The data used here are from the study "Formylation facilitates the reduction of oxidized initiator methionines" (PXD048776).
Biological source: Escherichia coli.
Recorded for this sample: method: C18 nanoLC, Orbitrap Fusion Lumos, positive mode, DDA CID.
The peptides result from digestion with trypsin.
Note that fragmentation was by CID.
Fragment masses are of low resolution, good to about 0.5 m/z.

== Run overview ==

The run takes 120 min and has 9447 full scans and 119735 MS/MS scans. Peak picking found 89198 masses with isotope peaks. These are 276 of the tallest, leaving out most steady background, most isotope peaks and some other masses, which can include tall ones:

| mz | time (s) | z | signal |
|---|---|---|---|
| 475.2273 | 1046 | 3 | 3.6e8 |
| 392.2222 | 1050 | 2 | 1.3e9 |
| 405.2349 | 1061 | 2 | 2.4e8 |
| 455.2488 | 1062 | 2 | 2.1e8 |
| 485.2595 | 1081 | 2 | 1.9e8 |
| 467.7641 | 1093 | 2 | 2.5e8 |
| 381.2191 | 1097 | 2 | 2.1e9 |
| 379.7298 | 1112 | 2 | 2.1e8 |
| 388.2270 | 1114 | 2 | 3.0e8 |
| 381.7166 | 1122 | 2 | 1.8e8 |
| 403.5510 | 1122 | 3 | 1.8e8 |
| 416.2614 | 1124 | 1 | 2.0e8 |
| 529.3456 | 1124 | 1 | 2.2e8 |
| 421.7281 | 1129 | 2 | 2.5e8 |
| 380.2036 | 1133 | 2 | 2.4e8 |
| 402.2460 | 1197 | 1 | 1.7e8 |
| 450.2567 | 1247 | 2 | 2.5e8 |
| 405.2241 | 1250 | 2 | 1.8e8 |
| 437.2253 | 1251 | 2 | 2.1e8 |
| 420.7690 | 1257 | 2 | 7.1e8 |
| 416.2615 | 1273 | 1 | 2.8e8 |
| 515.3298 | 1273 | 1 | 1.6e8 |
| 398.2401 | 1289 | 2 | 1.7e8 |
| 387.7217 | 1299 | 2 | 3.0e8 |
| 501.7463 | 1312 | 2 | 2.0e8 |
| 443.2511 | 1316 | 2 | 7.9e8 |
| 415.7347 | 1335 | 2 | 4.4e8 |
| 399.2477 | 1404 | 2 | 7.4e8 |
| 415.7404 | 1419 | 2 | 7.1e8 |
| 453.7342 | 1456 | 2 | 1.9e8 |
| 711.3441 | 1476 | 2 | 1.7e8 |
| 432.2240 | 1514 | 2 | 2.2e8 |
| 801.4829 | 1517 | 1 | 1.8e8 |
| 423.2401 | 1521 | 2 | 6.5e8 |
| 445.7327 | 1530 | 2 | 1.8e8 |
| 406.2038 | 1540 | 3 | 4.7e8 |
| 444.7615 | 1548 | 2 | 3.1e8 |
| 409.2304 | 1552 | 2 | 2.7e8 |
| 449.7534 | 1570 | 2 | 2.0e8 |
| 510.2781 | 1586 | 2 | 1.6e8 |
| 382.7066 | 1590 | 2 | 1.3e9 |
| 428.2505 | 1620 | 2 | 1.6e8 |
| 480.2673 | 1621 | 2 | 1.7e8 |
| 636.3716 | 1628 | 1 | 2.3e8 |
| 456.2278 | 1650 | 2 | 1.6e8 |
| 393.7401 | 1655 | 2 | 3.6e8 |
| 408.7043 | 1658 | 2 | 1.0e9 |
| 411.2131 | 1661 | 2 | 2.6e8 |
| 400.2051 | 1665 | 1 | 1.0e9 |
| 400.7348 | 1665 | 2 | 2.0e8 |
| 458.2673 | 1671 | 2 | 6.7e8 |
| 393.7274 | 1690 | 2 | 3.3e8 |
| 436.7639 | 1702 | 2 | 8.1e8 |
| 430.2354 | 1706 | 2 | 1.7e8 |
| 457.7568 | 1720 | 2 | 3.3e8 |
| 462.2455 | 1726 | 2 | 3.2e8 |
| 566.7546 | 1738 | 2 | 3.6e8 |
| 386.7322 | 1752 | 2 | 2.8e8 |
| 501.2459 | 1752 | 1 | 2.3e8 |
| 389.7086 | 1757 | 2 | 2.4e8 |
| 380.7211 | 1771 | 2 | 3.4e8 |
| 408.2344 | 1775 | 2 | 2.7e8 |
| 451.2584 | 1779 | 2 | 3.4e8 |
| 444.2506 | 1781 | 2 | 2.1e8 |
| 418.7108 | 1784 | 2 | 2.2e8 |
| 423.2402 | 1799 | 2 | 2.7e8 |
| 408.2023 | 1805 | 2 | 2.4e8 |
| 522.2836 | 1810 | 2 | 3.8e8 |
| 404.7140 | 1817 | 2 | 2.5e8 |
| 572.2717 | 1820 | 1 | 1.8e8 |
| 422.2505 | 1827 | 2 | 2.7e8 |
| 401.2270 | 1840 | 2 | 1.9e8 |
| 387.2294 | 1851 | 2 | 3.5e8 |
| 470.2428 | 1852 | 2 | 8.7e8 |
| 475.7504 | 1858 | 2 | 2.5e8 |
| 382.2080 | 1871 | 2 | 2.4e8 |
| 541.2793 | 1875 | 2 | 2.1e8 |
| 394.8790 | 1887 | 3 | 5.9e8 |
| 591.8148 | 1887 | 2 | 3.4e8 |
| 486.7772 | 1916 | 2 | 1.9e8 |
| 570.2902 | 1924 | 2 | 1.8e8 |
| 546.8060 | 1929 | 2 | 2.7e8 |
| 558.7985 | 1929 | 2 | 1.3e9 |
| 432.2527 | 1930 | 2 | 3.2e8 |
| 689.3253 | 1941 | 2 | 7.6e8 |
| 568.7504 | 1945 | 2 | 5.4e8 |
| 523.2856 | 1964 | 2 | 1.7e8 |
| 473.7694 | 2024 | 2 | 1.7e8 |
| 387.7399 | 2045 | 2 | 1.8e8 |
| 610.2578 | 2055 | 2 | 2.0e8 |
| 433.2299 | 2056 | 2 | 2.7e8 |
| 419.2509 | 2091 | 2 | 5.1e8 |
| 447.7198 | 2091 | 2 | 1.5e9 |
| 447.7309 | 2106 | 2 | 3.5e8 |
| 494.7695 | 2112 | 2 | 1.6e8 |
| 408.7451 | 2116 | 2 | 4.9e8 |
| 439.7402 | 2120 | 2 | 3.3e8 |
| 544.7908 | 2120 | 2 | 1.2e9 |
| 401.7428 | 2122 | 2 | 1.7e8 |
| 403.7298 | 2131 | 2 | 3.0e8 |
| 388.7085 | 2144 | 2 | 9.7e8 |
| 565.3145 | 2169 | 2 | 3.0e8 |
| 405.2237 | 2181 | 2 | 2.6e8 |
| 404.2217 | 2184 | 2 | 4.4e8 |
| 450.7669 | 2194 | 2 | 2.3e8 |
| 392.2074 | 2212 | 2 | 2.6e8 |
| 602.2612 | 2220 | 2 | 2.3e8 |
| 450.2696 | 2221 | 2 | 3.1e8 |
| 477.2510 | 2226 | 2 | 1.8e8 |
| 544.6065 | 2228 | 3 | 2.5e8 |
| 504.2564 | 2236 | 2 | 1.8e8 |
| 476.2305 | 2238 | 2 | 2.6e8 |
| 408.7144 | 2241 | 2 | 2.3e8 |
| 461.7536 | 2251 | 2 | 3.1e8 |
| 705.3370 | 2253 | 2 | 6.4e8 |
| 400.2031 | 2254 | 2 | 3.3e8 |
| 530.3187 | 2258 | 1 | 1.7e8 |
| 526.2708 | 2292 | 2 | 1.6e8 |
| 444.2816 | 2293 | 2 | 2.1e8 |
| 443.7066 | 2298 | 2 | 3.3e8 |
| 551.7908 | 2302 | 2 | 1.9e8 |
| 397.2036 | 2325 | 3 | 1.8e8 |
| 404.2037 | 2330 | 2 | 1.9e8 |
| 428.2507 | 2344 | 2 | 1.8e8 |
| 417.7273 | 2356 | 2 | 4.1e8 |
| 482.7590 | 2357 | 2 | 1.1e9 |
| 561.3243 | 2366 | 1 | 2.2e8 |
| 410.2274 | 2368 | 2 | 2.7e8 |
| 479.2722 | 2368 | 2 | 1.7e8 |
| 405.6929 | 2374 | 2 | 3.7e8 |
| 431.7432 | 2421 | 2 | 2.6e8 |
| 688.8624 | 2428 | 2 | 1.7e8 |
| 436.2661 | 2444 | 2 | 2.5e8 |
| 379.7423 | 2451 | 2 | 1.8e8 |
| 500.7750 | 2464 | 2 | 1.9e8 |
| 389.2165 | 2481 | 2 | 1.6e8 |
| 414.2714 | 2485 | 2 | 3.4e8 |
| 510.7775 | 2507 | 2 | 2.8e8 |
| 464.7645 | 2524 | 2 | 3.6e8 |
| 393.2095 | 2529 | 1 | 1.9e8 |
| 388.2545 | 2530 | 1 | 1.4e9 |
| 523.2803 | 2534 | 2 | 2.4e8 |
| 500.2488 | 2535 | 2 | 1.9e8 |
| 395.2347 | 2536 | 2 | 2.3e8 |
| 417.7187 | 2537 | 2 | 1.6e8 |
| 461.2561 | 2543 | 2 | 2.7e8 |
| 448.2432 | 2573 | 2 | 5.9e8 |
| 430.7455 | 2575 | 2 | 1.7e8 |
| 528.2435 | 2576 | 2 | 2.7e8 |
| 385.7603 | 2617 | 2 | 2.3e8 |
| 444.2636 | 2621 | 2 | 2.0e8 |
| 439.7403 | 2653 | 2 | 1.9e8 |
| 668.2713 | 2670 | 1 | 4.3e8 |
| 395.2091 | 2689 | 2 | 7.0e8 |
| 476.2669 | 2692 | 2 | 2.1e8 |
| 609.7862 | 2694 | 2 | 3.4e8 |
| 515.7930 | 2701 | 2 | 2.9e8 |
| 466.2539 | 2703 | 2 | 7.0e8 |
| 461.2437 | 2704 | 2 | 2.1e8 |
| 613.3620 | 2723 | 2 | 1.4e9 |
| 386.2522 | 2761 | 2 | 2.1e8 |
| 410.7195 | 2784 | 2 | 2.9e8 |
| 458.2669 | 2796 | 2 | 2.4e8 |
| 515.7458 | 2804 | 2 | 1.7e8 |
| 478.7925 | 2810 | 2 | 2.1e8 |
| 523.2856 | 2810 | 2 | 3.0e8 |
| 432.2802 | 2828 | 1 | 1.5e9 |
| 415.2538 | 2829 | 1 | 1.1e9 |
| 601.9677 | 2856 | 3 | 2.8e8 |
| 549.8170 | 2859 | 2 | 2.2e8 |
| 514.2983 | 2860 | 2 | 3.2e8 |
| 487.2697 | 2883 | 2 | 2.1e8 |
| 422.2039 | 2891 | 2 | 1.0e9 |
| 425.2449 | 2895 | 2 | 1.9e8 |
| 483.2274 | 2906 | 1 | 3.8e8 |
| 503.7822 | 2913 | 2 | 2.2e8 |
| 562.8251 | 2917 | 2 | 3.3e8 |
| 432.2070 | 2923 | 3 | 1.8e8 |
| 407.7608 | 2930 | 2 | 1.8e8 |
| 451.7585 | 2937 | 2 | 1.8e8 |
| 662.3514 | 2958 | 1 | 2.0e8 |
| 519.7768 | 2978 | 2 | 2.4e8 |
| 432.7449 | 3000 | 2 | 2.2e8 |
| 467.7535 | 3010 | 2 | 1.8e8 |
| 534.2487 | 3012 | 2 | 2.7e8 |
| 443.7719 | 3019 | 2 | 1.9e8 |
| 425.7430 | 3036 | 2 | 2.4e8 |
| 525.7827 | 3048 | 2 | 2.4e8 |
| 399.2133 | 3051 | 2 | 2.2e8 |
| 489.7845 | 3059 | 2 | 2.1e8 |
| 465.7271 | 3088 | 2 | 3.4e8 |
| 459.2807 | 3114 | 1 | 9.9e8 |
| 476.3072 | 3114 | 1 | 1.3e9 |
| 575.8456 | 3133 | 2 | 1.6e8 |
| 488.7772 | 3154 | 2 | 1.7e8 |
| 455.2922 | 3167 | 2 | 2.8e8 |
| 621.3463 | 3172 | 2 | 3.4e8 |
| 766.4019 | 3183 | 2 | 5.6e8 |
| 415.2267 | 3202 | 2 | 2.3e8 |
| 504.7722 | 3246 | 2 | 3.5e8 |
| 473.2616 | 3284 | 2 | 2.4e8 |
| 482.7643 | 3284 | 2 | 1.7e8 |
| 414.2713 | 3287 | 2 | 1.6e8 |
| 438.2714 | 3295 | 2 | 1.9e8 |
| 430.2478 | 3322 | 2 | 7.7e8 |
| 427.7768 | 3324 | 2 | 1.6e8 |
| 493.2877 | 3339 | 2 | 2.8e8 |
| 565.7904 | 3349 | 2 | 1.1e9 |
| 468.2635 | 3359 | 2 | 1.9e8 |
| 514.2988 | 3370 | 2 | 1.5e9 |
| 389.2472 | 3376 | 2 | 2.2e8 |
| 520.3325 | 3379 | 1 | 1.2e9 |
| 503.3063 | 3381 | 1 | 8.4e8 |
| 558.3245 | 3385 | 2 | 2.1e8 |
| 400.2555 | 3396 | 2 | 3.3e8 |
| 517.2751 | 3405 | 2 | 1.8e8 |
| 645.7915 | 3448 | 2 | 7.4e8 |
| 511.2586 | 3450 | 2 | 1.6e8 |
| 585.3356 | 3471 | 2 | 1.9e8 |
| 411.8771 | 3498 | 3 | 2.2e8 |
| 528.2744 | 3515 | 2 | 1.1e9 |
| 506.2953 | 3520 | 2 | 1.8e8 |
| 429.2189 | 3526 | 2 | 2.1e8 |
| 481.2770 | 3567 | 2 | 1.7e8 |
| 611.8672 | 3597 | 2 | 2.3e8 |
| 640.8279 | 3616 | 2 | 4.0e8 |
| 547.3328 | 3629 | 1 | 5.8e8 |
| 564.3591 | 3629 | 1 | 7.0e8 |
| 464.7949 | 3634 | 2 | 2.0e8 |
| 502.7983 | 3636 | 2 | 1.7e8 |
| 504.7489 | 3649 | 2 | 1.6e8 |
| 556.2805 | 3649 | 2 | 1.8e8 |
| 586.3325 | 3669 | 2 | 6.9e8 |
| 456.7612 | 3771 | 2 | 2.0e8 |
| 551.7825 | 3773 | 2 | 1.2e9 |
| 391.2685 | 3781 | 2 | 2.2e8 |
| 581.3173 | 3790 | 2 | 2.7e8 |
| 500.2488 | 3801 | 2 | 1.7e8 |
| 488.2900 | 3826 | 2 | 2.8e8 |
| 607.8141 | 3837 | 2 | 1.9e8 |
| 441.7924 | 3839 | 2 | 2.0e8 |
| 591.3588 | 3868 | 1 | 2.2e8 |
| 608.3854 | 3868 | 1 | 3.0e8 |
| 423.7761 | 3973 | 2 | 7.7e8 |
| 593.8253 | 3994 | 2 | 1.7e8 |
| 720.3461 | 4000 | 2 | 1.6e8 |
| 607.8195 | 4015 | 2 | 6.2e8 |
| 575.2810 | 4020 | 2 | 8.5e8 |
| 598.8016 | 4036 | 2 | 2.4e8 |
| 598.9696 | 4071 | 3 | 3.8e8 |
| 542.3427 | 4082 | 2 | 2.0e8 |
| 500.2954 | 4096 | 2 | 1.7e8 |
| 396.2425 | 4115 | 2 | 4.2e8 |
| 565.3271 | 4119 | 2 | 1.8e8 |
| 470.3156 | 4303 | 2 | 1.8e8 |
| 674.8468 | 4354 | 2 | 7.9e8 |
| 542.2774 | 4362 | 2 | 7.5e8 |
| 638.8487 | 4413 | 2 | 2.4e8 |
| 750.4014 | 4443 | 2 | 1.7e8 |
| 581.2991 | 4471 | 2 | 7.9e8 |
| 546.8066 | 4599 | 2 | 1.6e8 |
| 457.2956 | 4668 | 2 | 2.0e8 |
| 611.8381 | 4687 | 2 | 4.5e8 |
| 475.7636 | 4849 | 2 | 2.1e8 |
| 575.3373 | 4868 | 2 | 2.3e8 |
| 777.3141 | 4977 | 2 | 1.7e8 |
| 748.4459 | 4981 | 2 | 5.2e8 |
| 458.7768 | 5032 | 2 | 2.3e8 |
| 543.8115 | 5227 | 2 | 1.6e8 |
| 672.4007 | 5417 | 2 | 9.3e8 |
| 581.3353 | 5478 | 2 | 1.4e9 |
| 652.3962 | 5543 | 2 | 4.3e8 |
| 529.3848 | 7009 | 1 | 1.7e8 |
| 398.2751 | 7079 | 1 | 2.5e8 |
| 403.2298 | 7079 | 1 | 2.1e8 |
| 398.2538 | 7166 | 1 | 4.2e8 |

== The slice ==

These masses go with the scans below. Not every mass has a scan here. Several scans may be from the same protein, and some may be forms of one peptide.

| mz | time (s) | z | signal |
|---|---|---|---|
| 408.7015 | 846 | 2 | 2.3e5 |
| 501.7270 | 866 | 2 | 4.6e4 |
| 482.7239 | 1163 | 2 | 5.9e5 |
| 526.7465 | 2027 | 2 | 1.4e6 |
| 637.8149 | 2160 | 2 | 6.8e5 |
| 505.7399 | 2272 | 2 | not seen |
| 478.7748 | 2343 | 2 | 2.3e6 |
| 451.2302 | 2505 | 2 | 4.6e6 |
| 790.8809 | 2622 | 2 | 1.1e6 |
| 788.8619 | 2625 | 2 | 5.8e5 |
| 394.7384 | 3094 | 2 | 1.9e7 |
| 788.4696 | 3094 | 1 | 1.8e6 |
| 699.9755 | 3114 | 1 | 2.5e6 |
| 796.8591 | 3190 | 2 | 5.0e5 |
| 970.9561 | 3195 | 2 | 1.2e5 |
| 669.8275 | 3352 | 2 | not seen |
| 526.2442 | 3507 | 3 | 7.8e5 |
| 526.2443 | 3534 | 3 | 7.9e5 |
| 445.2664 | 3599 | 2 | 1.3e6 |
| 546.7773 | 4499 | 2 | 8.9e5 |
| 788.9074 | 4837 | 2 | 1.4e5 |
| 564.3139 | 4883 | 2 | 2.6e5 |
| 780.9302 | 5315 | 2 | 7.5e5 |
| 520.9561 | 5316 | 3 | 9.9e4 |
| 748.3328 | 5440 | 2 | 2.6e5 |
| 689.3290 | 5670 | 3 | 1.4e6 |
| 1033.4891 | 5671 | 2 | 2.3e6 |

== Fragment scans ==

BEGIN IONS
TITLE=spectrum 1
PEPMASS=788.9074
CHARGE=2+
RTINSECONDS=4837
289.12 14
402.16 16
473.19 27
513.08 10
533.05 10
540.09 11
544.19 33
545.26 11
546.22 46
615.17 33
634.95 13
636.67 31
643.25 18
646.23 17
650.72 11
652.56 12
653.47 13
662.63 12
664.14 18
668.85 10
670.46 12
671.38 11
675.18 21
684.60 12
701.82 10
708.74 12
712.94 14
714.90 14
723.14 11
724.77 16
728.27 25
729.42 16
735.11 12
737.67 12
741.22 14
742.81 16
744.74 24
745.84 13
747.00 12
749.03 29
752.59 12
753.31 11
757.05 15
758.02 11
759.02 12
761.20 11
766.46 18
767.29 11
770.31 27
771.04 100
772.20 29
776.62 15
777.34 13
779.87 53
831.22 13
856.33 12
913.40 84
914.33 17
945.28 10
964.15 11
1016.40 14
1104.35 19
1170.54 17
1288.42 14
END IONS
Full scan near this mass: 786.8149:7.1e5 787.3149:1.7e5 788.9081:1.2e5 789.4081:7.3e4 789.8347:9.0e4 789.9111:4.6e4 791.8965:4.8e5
Candidates, best first:
1) FGSDSGIGQLAAAINR - 99%
Source protein: RecBCD enzyme subunit RecD (recD, P04993)
Ion assignments:
289.12	y2
402.16	y3
473.19	y4
533.05	b6-18
544.19	y5
545.26	y5 13C
615.17	y6
643.25	y13^2
646.23	b7-18
664.14	b7
728.27	y7
779.87	p-18^2
831.22	b9-18
856.33	y8
913.40	y9
914.33	y9 13C
945.28	b10-17
1016.40	b11-17
1104.35	b12
1170.54	y12

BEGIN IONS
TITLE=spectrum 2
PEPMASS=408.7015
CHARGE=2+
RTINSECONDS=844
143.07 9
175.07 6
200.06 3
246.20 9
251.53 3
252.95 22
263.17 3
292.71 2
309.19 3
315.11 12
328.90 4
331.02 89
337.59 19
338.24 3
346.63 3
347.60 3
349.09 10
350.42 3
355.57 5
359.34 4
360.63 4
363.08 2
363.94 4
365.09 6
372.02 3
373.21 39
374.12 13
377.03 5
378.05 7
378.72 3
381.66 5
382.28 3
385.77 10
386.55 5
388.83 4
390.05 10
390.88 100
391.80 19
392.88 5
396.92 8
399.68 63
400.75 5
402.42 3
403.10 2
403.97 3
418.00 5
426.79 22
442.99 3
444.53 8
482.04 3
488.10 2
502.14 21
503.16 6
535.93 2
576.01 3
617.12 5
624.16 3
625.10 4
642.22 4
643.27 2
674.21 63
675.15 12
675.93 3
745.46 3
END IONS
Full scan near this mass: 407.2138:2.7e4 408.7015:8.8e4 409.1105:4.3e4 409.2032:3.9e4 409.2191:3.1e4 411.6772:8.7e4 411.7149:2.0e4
Candidates, best first:
1) AAGDQQAR - 99%
Source protein: Pyruvate dehydrogenase E1 component (aceE, P0AFG9)
Ion assignments:
143.07	b2
175.07	y1
200.06	b3
246.20	y2
315.11	b4
337.59	y6^2
373.21	y7^2
374.12	y3
399.68	p-18^2
502.14	y4
503.16	y4 13C
624.16	b7-18
642.22	b7
643.27	b7 13C
674.21	y6
675.15	y6 13C

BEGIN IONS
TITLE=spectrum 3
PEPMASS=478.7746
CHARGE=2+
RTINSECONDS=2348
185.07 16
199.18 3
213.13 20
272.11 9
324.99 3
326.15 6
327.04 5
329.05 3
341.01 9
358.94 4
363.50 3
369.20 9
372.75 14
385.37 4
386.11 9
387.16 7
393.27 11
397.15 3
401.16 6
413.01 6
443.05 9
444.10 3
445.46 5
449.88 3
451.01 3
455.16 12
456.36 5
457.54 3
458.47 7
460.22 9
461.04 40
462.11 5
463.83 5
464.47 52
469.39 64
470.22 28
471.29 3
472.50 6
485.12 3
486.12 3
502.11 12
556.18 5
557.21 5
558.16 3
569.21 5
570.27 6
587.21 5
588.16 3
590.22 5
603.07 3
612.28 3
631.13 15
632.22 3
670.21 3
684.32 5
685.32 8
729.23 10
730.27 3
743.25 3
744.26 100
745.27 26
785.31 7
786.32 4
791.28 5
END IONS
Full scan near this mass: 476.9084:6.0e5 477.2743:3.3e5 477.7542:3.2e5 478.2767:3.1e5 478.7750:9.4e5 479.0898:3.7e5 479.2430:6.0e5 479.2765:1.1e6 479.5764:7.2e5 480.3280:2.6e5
Candidates, best first:
1) IVLETEPR - 99%
Source protein: Exodeoxyribonuclease I (sbcB, P04995)
Ion assignments:
185.07	a2
213.13	b2
272.11	y2
326.15	b3
372.75	y6^2
401.16	y3
455.16	b4
469.39	p-18^2
485.12	y4-17
502.11	y4
556.18	b5
631.13	y5
632.22	y5 13C
685.32	b6
744.26	y6
745.27	y6 13C

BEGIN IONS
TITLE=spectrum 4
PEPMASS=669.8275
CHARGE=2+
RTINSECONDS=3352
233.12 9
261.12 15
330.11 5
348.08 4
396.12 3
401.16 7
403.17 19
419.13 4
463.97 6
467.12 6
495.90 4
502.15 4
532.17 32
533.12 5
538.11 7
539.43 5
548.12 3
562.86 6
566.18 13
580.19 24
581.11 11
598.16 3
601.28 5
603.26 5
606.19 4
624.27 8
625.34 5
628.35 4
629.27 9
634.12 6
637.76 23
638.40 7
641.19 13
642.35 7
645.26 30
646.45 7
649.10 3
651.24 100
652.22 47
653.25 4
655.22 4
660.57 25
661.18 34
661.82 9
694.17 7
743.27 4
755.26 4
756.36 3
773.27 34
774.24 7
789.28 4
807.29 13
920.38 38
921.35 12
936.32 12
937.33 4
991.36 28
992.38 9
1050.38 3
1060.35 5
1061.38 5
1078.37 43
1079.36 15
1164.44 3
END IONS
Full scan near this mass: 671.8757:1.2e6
Candidates, best first:
1) M[Oxidation]LSAFQLENNR - 99%
Source protein: Magnesium transport protein CorA (corA, P0ABI6)
Ion assignments:
233.12	a2
261.12	b2
330.11	b3-18
348.08	b3
401.16	b4-18
403.17	y3
419.13	b4
532.17	y4
533.12	y4 13C
548.12	b5-18
566.18	b5
645.26	y5
646.45	y5 13C
660.57	p-18^2
694.17	b6
755.26	y6-18
773.27	y6
774.24	y6 13C
789.28	b7-18
807.29	b7
920.38	y7
921.35	y7 13C
936.32	b8
937.33	b8 13C
991.36	y8
992.38	y8 13C
1050.38	b9
1060.35	y9-18
1061.38	y9-17
1078.37	y9
1079.36	y9 13C
1164.44	b10

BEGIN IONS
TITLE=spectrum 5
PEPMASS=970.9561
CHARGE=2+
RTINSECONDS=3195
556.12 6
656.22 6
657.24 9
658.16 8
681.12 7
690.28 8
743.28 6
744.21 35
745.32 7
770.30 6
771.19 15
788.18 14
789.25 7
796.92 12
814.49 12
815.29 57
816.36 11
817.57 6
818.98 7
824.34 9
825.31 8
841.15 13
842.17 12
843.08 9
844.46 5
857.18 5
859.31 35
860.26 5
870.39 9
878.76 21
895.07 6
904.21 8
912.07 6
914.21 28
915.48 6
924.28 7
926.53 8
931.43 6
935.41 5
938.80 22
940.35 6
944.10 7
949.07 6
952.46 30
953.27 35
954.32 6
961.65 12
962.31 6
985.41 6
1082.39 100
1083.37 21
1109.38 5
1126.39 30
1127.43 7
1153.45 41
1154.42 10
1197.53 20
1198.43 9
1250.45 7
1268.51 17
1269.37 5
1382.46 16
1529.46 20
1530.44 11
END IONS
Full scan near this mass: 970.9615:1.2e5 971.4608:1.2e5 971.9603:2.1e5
Candidates, best first:
1) IAQVM[Oxidation]NDAPAVASTDYMK - 99%
Source protein: Pyruvate dehydrogenase E1 component (aceE, P0AFG9)
Ion assignments:
556.12	y4
656.22	b6-17
657.24	y5
744.21	y6
745.32	y6 13C
770.30	b7-18
771.19	b7-17
788.18	b7
789.25	b7 13C
815.29	y7
816.36	y7 13C
841.15	b8-18
859.31	b8
860.26	b8 13C
878.76	y16^2
914.21	y8 or y17^2
961.65	p-18^2
985.41	y9
1082.39	y10
1083.37	y10 13C
1109.38	b11-17
1126.39	b11
1127.43	b11 13C
1153.45	y11
1154.42	y11 13C
1197.53	b12
1198.43	b12 13C
1250.45	y12-18
1268.51	y12
1269.37	y12 13C
1382.46	y13
1529.46	y14
1530.44	y14 13C

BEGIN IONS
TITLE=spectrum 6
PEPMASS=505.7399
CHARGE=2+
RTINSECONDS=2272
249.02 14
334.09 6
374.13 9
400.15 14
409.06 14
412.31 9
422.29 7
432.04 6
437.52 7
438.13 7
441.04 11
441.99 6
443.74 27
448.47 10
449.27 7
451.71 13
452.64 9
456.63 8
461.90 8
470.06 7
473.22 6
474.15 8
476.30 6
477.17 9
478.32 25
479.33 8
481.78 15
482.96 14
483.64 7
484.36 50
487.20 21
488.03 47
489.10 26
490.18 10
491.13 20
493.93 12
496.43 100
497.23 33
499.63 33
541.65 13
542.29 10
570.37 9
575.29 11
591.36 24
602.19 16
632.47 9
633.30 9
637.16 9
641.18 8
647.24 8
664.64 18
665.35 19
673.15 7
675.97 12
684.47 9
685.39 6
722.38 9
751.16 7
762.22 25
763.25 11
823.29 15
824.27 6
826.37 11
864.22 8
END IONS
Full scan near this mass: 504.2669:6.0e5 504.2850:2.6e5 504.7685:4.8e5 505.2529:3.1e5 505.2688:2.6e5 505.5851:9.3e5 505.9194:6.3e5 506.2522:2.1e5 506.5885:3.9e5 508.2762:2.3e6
Candidates, best first:
1) [Gln->pyro-Glu]-QHC[Carbamidomethyl]LDNLK - 99%
Source protein: Exodeoxyribonuclease I (sbcB, P04995)
Ion assignments:
249.02	b2
374.13	y3
409.06	b3
489.10	y4
490.18	y4 13C
496.43	p-18^2
602.19	y5
637.16	b5
751.16	b6
762.22	y6
763.25	y6 13C
864.22	b7

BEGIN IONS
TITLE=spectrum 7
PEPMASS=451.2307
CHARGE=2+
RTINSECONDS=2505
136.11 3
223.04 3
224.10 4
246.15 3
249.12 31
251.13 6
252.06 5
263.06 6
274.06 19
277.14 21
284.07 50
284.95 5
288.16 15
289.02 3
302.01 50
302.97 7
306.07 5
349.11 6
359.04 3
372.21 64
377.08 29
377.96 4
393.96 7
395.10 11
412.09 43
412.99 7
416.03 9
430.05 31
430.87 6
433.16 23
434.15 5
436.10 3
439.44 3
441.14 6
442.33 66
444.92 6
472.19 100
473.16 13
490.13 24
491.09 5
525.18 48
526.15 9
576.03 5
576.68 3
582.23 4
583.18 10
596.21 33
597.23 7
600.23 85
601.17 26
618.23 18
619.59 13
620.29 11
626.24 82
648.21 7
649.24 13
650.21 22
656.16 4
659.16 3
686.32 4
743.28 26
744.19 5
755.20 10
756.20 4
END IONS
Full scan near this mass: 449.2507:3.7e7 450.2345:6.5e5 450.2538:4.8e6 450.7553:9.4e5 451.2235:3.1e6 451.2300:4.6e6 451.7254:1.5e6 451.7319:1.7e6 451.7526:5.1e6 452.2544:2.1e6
Candidates, best first:
1) ASFALQGAH - 99%
Source protein: Putative glucose-6-phosphate 1-epimerase (yeaD, P39173)
Ion assignments:
263.06	y5^2
284.07	y3
288.16	b3-18
306.07	b3
349.11	a4
359.04	b4-18
372.21	y7^2
377.08	b4
377.96	b4 13C
395.10	y4-17
412.09	y4
412.99	y4 13C
442.33	p-18^2
472.19	b5-18
473.16	b5-18 13C
490.13	b5
491.09	b5 13C
525.18	y5
526.15	y5 13C
596.21	y6
597.23	y6 13C
600.23	b6-18
618.23	b6
743.28	y7
744.19	y7 13C

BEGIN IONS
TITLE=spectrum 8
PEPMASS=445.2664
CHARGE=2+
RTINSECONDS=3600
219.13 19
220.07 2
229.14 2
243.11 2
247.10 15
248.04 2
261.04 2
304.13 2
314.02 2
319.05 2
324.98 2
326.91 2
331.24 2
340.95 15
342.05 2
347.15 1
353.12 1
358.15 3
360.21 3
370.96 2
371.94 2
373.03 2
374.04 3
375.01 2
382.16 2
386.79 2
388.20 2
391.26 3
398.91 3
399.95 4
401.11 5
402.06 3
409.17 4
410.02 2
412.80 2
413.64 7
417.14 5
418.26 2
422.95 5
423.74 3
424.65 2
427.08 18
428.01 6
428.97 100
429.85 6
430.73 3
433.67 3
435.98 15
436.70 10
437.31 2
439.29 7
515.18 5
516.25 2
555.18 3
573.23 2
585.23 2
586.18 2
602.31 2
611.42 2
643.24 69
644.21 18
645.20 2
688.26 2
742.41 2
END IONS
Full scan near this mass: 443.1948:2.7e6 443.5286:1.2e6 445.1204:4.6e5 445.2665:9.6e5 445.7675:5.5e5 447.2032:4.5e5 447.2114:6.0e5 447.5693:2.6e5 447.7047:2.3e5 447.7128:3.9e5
Candidates, best first:
1) FVGANILR - 99%
Source protein: Uncharacterized protein YjiH (yjiH, P39379)
Ion assignments:
219.13	a2
247.10	b2
401.11	y3
435.98	p-18^2
515.18	y4
516.25	y4 13C
643.24	y6
644.21	y6 13C

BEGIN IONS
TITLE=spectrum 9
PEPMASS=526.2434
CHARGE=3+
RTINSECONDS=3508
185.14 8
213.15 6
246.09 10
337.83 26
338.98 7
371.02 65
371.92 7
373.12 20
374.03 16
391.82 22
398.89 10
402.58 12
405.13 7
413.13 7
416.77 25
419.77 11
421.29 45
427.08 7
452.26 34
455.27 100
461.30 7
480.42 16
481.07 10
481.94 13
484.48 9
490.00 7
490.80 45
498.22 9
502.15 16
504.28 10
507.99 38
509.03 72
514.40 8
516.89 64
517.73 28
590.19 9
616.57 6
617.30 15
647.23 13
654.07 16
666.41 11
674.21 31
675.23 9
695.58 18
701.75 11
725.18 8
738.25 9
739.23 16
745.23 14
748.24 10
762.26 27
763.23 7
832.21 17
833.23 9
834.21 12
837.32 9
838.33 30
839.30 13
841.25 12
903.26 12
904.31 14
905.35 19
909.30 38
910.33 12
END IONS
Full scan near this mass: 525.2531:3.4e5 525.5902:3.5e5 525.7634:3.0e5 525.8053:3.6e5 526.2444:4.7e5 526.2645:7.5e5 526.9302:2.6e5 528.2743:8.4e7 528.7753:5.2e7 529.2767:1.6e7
Candidates, best first:
1) IGDLC[Carbamidomethyl]W[Oxidation]AAGDQQAR - 40%
2) another sequence or form - 60%
Source protein: Pyruvate dehydrogenase E1 component (aceE, P0AFG9), if the peptide is right
Ion assignments:
246.09	y2
373.12	y7^2
416.77	b7^2
452.26	b8^2
502.15	y4
617.30	y5
666.41	b12^2
674.21	y6
675.23	y6 13C
701.75	b13^2
745.23	y7
832.21	b7
833.23	b7 13C
903.26	b8

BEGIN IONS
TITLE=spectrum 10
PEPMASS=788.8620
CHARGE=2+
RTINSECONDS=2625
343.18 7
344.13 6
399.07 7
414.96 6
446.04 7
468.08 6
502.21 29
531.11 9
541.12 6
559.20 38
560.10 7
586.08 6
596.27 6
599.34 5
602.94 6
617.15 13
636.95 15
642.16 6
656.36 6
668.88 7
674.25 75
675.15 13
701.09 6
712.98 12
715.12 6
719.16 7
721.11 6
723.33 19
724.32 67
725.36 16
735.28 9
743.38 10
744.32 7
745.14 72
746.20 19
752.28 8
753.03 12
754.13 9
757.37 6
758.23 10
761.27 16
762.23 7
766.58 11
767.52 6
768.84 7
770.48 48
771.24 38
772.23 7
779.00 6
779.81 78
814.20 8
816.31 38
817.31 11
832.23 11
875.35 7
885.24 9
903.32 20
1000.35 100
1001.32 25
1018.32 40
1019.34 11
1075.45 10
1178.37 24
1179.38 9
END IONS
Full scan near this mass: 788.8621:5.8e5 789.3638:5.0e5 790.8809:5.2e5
Against scan 2, this peptide measures about 760.32 Da heavier. Recurring here: that scan's y4 and y6. Moved by the same mass: that scan's b2 to 903.32 (b8 here), b4 to 1075.45 (b10 here).
Candidates, best first:
1) IGDLC[Carbamidomethyl]W[Oxidation]AAGDQQAR - 75%
2) another sequence or form - 25%
Source protein: Pyruvate dehydrogenase E1 component (aceE, P0AFG9), if the peptide is right
Ion assignments:
399.07	b4
502.21	y4
531.11	a5
541.12	b5-18
559.20	b5
560.10	b5 13C
617.15	y5
674.25	y6
675.15	y6 13C
723.33	y13-18^2
743.38	b6-18
745.14	y7
746.20	y7 13C
761.27	b6
762.23	b6 13C
779.81	p-18^2
814.20	b7-18
816.31	y8
817.31	y8 13C
832.23	b7
875.35	a8
885.24	b8-18
903.32	b8
1018.32	y9
1019.34	y9 13C
1075.45	b10
1178.37	y10
1179.38	y10 13C

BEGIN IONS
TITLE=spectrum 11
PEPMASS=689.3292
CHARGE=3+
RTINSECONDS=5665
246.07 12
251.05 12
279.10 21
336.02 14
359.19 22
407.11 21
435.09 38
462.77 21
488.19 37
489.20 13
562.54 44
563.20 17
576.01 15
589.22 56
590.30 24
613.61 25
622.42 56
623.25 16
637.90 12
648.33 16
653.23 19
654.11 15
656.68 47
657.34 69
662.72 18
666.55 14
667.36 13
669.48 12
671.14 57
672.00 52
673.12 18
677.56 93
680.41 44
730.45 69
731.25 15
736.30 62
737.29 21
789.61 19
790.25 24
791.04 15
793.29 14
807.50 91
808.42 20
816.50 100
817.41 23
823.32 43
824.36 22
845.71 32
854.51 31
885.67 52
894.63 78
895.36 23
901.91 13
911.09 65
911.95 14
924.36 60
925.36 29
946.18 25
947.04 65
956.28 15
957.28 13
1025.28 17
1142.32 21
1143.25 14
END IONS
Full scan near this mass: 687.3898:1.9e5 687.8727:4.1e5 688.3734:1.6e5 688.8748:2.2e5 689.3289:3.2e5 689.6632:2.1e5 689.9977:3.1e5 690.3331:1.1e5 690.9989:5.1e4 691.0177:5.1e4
Candidates, best first:
1) DYGVGSDVYSVTSFTELAR - 99%
Source protein: Pyruvate dehydrogenase E1 component (aceE, P0AFG9)
Ion assignments:
246.07	y2
251.05	a2
279.10	b2
336.02	b3
359.19	y3
407.11	a4
435.09	b4
462.77	y8^2
488.19	y4
489.20	y4 13C
589.22	y5
590.30	y5 13C
622.42	b12^2
656.68	b13-18^2
730.45	b14-18^2
736.30	y6
737.29	y6 13C
790.25	b15^2
793.29	b8
816.50	y15^2
823.32	y7
824.36	y7 13C
854.51	b16^2
894.63	y17^2
901.91	b17-18^2
911.09	b17^2
924.36	y8
925.36	y8 13C
956.28	b9
1142.32	b11
1143.25	b11 13C

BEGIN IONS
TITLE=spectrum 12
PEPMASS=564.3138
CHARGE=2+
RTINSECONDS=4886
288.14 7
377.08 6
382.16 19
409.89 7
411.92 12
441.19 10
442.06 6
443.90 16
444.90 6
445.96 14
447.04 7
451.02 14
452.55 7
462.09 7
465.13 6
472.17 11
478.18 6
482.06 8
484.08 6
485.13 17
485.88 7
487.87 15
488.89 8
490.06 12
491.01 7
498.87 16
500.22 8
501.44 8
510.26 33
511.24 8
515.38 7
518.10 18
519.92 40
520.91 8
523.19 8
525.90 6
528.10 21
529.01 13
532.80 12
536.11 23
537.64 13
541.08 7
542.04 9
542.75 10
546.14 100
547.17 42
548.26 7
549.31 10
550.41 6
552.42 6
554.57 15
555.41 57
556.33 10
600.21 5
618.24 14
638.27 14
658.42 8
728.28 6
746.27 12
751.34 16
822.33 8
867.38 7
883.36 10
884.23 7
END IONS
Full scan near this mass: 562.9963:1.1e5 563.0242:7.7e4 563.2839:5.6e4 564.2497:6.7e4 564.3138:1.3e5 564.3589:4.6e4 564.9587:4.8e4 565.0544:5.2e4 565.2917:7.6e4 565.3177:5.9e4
Relative to scan 7, this peptide measures about 226.17 Da heavier. Recurring here: that scan's b4 and b6. Moved by the same mass: that scan's y3 to 510.26 (y5 here), y4 to 638.27 (y6 here), y5 to 751.34 (y7 here), y6 to 822.33 (y8 here).
Candidates, best first:
1) ASFALQGAHLL - 99%
Source protein: Putative glucose-6-phosphate 1-epimerase (yeaD, P39173)
Ion assignments:
288.14	b3-18
377.08	b4
382.16	y3
411.92	y8^2
472.17	b5-18
498.87	b10^2
510.26	y5
511.24	y5 13C
519.92	y10-18^2
555.41	p-18^2
600.21	b6-18
618.24	b6
638.27	y6
728.28	b8-18
746.27	b8
751.34	y7
822.33	y8
883.36	b9
884.23	b9 13C

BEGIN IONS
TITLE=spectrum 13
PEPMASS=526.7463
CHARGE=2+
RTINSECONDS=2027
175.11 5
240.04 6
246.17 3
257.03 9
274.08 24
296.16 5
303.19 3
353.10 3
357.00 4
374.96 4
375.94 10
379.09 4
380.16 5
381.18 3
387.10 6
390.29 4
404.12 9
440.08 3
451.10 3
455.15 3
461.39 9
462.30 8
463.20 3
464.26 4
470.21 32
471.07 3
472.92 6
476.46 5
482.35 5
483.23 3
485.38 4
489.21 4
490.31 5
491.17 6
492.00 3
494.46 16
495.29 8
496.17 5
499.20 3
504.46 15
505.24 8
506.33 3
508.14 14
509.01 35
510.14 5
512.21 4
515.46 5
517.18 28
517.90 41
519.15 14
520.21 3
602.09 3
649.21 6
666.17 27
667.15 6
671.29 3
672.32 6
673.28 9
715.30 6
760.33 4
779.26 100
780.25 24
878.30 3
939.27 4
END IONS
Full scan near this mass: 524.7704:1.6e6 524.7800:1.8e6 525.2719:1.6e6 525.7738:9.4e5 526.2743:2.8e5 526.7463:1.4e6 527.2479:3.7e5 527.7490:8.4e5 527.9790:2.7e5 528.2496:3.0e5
Candidates, best first:
1) LC[Carbamidomethyl]LM[Oxidation]DTQR - 99%
Source protein: Magnesium transport protein CorA (corA, P0ABI6)
Ion assignments:
175.11	y1
257.03	b2-17
274.08	b2
303.19	y2
404.12	y3
470.21	y7^2
517.90	p-18^2
519.15	y4
520.21	y4 13C
666.17	y5
667.15	y5 13C
779.26	y6
780.25	y6 13C
878.30	b7
939.27	y7

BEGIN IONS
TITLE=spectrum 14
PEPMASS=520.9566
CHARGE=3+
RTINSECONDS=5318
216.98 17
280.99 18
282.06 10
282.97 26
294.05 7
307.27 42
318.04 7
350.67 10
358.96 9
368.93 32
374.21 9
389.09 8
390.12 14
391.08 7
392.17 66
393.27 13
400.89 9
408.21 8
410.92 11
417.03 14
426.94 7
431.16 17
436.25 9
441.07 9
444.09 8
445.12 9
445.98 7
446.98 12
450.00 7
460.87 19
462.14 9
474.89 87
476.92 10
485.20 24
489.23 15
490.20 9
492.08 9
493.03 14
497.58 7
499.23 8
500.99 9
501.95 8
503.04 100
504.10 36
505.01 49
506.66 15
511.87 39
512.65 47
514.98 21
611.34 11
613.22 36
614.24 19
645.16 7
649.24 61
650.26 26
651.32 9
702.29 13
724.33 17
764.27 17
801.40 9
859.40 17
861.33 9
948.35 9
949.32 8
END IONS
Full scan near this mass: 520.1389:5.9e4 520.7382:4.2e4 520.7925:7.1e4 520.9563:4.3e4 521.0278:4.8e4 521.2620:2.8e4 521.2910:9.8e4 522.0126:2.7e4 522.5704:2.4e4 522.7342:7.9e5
Candidates, best first:
1) LPLFYNLSPVNQR - 90%
Source protein: dTDP-4-amino-4,6-dideoxygalactose transaminase (wecE, P27833)
Ion assignments:
307.27	y5^2
350.67	y6^2
417.03	y3
431.16	b7^2
474.89	b8^2
499.23	y4-17
613.22	y5
614.24	y5 13C
724.33	y12^2
861.33	b7
948.35	b8

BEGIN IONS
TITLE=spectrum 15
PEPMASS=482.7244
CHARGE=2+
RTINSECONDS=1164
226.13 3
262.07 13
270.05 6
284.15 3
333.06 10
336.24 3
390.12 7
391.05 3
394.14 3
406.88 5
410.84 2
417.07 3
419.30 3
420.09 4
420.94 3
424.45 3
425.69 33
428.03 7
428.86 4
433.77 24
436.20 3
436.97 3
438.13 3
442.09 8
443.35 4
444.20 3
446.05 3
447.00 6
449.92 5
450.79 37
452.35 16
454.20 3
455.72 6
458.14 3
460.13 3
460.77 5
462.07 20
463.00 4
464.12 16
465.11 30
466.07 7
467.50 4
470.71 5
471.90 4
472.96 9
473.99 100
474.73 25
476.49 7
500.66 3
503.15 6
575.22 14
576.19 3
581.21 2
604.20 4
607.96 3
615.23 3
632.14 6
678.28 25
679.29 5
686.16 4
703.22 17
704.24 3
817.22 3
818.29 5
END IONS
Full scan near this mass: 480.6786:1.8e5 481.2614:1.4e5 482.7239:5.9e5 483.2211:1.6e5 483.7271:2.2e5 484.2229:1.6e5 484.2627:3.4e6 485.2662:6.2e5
Candidates, best first:
1) M[Oxidation]NQIEADK - 99%
Source protein: Biotin carboxyl carrier protein of acetyl-CoA carboxylase (accB, P0ABE0)
Ion assignments:
262.07	y2 or b2
333.06	y3
390.12	b3
462.07	y4
463.00	y4 13C
473.99	p-18^2
503.15	b4
575.22	y5
576.19	y5 13C
615.23	b5-17
632.14	b5
686.16	b6-17
703.22	b6 or y6
818.29	b7

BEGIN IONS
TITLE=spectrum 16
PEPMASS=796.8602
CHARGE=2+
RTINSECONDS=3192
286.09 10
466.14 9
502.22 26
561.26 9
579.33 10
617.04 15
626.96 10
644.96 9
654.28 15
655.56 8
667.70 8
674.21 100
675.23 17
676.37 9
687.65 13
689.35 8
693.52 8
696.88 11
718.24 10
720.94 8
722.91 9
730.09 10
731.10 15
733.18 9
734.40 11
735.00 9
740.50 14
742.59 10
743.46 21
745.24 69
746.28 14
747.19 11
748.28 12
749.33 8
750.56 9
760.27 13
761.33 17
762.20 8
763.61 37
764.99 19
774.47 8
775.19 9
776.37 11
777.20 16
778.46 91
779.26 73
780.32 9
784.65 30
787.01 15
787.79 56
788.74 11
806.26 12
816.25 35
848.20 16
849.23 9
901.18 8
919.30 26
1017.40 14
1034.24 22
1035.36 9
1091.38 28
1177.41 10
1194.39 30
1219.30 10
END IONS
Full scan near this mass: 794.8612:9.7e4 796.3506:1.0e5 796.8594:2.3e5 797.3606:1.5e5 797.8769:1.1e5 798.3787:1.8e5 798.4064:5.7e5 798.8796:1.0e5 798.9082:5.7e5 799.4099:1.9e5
Compared with scan 2, the neutral mass is about 776.32 Da heavier. The peaks in common include scan 2's y4 and y6. Shifted by that mass: that scan's b2 to 919.30 (b8 here), b4 to 1091.38 (b10 here).
Candidates, best first:
1) IGDLC[Carbamidomethyl]W[Dioxidation]AAGDQQAR - 90%
Source protein: Pyruvate dehydrogenase E1 component (aceE, P0AFG9)
Ion assignments:
286.09	b3
502.22	y4
654.28	y11^2
674.21	y6
675.23	y6 13C
745.24	y7
746.28	y7 13C
777.20	b6
787.79	p-18^2
816.25	y8
848.20	b7
849.23	b7 13C
901.18	b8-18
919.30	b8
1034.24	y9
1035.36	y9 13C
1091.38	b10
1177.41	y10-17
1194.39	y10
1219.30	b11

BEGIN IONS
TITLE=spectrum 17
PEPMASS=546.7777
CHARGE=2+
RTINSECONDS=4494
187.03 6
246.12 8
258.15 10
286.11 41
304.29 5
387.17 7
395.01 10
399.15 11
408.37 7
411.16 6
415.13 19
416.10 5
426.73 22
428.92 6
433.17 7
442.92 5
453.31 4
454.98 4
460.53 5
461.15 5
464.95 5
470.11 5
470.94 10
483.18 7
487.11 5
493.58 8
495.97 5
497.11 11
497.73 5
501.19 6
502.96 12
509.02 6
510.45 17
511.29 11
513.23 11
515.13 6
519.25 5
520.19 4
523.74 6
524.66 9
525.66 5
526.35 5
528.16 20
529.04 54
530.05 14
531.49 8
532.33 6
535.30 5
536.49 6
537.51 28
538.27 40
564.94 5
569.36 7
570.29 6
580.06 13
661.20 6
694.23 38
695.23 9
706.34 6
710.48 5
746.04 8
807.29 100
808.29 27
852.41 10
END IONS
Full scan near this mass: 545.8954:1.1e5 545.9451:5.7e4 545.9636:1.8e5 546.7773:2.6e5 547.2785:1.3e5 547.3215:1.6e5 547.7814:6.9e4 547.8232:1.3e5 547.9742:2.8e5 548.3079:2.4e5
Candidates, best first:
1) VWLNFEER - 99%
Source protein: Uncharacterized protein YjiH (yjiH, P39379)
Ion assignments:
258.15	a2
286.11	b2
399.15	b3
415.13	y3-18
433.17	y3
497.11	y7^2
513.23	b4
537.51	p-18^2
580.06	y4
694.23	y5
695.23	y5 13C
807.29	y6
808.29	y6 13C

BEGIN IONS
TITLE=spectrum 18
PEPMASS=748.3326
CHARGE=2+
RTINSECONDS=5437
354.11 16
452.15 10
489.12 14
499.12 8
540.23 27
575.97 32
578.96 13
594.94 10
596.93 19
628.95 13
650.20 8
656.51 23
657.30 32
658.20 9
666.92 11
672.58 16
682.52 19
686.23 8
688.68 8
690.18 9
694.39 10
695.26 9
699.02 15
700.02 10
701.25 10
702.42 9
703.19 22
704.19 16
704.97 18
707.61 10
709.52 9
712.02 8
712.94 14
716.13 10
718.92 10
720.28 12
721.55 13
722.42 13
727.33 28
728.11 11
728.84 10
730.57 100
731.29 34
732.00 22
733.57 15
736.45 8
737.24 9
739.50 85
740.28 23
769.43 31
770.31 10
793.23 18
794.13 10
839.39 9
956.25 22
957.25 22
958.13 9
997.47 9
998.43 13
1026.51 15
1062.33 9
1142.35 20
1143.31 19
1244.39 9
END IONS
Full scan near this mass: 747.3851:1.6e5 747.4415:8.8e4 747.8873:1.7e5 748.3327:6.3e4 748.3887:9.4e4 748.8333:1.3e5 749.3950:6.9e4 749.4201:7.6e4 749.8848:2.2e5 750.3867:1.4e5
Relative to scan 11, this peptide measures about 570.32 Da lighter. The peaks in common include that scan's b8, b9 and b11. Shifted by that mass: scan 11's y8 to 354.11 (y3 here).
Candidates, best first:
1) DYGVGSDVYSVTSF - 60%
2) another sequence or form - 40%
Source protein: Pyruvate dehydrogenase E1 component (aceE, P0AFG9), if the peptide is right
Ion assignments:
354.11	y3
540.23	y5
703.19	y6
739.50	p-18^2
793.23	b8
794.13	b8 13C
956.25	b9
1142.35	b11

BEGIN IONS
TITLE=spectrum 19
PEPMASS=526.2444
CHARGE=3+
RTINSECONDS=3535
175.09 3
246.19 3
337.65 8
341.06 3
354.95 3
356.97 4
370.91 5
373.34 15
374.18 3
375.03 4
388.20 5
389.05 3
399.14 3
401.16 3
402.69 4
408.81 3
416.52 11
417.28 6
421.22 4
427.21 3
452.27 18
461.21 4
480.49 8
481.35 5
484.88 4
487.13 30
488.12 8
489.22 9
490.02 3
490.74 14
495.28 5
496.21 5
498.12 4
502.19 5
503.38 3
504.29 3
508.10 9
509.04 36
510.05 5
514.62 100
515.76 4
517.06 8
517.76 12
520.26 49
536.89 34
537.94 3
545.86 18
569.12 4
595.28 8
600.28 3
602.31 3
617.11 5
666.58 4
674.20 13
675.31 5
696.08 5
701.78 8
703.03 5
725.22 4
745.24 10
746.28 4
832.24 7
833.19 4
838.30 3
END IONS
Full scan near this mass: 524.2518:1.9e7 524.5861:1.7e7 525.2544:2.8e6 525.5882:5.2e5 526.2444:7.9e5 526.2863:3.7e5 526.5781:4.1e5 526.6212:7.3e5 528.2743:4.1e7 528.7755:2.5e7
Relative to scan 16, the neutral mass is about 15.99 Da lighter. Recurring here: that scan's y4, y6 and y7. Moved by the same mass: scan 16's b7 to 832.24.
Candidates, best first:
1) IGDLC[Carbamidomethyl]W[Oxidation]AAGDQQAR - 75%
2) another sequence or form - 25%
Source protein: Pyruvate dehydrogenase E1 component (aceE, P0AFG9), if the peptide is right
Ion assignments:
175.09	y1
246.19	y2
337.65	y6^2
373.34	y7^2
399.14	b4
416.52	b7^2
452.27	b8^2
502.19	y4
520.26	p-18^3
617.11	y5
674.20	y6
675.31	y6 13C
701.78	b13^2
745.24	y7
746.28	y7 13C
832.24	b7
833.19	b7 13C

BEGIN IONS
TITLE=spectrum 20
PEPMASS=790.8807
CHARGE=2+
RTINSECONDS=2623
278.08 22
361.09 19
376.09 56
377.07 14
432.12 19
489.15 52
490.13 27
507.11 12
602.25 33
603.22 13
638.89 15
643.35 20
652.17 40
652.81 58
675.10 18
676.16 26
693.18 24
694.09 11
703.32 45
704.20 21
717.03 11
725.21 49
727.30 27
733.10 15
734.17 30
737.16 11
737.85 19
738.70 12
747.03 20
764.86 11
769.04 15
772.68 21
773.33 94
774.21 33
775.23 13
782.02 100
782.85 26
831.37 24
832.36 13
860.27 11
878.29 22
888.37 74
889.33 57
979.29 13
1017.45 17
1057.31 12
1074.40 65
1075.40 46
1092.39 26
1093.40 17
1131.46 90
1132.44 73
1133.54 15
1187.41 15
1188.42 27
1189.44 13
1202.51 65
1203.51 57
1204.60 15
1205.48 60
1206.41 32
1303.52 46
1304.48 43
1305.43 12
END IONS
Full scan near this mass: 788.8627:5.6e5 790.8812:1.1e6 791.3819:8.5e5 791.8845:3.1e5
Candidates, best first:
1) NYTAGGEGGATLINDK - 99%
Source protein: dTDP-4-amino-4,6-dideoxygalactose transaminase (wecE, P27833)
Ion assignments:
278.08	b2
361.09	b3-18
376.09	y3
377.07	y3 13C
432.12	b4-18
489.15	y4
507.11	b5
602.25	y5
603.22	y5 13C
652.17	y14^2
675.10	b7-18
676.16	b7-17
693.18	b7
694.09	b7 13C
703.32	y6
704.20	y6 13C
733.10	b8-17
782.02	p-18^2
831.37	y8
832.36	y8 13C
860.27	b10-18
878.29	b10
888.37	y9
979.29	b11
1017.45	y10
1074.40	y11
1075.40	y11 13C
1092.39	b12
1093.40	b12 13C
1131.46	y12
1132.44	y12 13C
1187.41	b13-18
1188.42	b13-17
1189.44	b13-17 13C
1202.51	y13
1203.51	y13 13C
1205.48	b13
1206.41	b13 13C
1303.52	y14
1304.48	y14 13C

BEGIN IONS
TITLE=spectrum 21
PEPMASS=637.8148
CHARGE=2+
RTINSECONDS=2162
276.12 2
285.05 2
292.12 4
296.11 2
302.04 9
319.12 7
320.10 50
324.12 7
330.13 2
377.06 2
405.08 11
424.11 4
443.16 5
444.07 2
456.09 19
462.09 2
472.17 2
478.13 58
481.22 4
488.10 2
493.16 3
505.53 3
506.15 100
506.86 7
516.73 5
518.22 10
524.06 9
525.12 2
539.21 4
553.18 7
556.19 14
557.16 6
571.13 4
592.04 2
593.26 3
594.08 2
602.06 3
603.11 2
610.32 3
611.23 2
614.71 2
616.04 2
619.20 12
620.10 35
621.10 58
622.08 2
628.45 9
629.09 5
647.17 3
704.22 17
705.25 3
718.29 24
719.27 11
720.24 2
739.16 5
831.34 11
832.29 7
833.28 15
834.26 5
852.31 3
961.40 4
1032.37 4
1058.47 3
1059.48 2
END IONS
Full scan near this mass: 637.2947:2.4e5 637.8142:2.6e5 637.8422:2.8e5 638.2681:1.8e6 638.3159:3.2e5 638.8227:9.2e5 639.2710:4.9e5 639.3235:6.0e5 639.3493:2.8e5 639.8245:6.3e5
Candidates, best first:
1) ELAQEGEITER - 90%
Source protein: Uncharacterized protein YjiH (yjiH, P39379)
Ion assignments:
296.11	b3-18
324.12	y5^2
405.08	y3
424.11	b4-18
481.22	y8^2
516.73	y9^2
518.22	y4
553.18	b5-18
571.13	b5
647.17	y5
704.22	y6
705.25	y6 13C
739.16	b7-18
833.28	y7
834.26	y7 13C
852.31	b8-18
961.40	y8
1032.37	y9

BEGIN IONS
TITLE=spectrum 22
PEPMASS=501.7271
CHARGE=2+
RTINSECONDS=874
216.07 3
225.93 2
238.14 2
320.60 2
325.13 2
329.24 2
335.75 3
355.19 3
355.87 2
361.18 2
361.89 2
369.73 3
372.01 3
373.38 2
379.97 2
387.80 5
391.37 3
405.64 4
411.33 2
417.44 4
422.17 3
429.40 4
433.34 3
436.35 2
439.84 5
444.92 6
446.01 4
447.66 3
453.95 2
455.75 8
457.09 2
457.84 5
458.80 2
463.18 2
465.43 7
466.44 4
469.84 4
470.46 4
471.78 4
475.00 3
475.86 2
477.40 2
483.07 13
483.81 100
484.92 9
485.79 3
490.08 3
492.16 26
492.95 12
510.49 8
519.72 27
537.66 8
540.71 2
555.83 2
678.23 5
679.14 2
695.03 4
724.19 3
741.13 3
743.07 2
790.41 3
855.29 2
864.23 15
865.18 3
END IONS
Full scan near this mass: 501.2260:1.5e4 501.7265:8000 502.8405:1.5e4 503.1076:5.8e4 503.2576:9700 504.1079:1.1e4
Candidates, best first: none found

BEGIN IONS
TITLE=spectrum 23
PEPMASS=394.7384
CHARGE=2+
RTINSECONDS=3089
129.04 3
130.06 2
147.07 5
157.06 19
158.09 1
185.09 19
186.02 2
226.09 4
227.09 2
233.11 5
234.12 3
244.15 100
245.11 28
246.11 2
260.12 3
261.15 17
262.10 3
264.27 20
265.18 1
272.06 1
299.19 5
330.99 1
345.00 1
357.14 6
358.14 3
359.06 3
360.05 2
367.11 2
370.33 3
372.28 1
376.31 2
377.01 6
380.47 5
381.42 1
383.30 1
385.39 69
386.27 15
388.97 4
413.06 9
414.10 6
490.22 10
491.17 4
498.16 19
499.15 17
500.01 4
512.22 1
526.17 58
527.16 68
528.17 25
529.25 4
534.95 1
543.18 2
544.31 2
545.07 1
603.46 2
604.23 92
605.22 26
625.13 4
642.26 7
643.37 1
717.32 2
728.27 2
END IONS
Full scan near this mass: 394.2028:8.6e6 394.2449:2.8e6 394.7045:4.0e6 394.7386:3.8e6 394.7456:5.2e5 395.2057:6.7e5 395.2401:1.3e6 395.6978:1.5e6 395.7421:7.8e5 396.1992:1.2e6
Candidates, best first:
1) ALNVMLK - 95%
Source protein: Pyruvate dehydrogenase E1 component (aceE, P0AFG9)
Ion assignments:
129.04	y1-18
147.07	y1
157.06	a2
185.09	b2
260.12	y2
299.19	b3
385.39	p-18^2
490.22	y4
491.17	y4 13C
529.25	b5
604.23	y5
605.22	y5 13C
642.26	b6
643.37	b6 13C

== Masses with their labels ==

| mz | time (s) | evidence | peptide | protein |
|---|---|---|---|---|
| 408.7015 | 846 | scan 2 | AAGDQQAR | aceE |
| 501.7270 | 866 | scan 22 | unassigned | - |
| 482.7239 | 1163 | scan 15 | M[Oxidation]NQIEADK | accB |
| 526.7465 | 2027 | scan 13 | LC[Carbamidomethyl]LM[Oxidation]DTQR | corA |
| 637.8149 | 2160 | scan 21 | ELAQEGEITER | yjiH |
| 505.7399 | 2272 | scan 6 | [Gln->pyro-Glu]-QHC[Carbamidomethyl]LDNLK | sbcB |
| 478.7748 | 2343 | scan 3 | IVLETEPR | sbcB |
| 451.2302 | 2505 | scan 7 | ASFALQGAH | yeaD |
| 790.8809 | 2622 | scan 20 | NYTAGGEGGATLINDK | wecE |
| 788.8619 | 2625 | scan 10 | IGDLC[Carbamidomethyl]W[Oxidation]AAGDQQAR (uncertain) | aceE, if the peptide is right |
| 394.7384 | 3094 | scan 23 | ALNVMLK | aceE |
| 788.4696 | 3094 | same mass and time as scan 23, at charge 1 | ALNVMLK | aceE |
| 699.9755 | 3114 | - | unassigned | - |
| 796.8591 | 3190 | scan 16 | IGDLC[Carbamidomethyl]W[Dioxidation]AAGDQQAR | aceE |
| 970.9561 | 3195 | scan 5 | IAQVM[Oxidation]NDAPAVASTDYMK | aceE |
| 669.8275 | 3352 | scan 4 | M[Oxidation]LSAFQLENNR | corA |
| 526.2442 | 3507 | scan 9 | IGDLC[Carbamidomethyl]W[Oxidation]AAGDQQAR (only a guess) | aceE, if the peptide is right |
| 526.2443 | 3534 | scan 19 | IGDLC[Carbamidomethyl]W[Oxidation]AAGDQQAR (uncertain) | aceE, if the peptide is right |
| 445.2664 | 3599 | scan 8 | FVGANILR | yjiH |
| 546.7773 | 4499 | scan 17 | VWLNFEER | yjiH |
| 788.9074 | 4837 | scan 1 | FGSDSGIGQLAAAINR | recD |
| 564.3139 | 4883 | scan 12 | ASFALQGAHLL | yeaD |
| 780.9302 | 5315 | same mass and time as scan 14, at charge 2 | LPLFYNLSPVNQR | wecE |
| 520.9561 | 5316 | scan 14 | LPLFYNLSPVNQR | wecE |
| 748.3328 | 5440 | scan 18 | DYGVGSDVYSVTSF (uncertain) | aceE, if the peptide is right |
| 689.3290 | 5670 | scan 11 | DYGVGSDVYSVTSFTELAR | aceE |
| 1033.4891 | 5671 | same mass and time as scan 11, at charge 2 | DYGVGSDVYSVTSFTELAR | aceE |

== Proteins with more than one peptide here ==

- Scans 2, 5, 11, 16 and 23: 5 peptides of Pyruvate dehydrogenase E1 component (aceE, P0AFG9). These scans cover residues 502-508, 608-621, 749-767 and 789-806 of its 887 residues. Scans 9, 10, 18 and 19 may belong here too.
- Scans 3 and 6: 2 peptides of Exodeoxyribonuclease I (sbcB, P04995). These scans cover residues 328-335 and 382-389 of its 475 residues.
- Scans 4 and 13: 2 peptides of Magnesium transport protein CorA (corA, P0ABI6). These scans cover residues 1-11 and 190-197 of its 316 residues.
- Scans 7 and 12: 2 peptides of Putative glucose-6-phosphate 1-epimerase (yeaD, P39173). These scans cover residues 38-48 of its 294 residues.
- Scans 8, 17 and 21: 3 peptides of Uncharacterized protein YjiH (yjiH, P39379). These scans cover residues 147-157 and 203-218 of its 227 residues.
- Scans 14 and 20: 2 peptides of dTDP-4-amino-4,6-dideoxygalactose transaminase (wecE, P27833). These scans cover residues 182-197 and 353-365 of its 376 residues.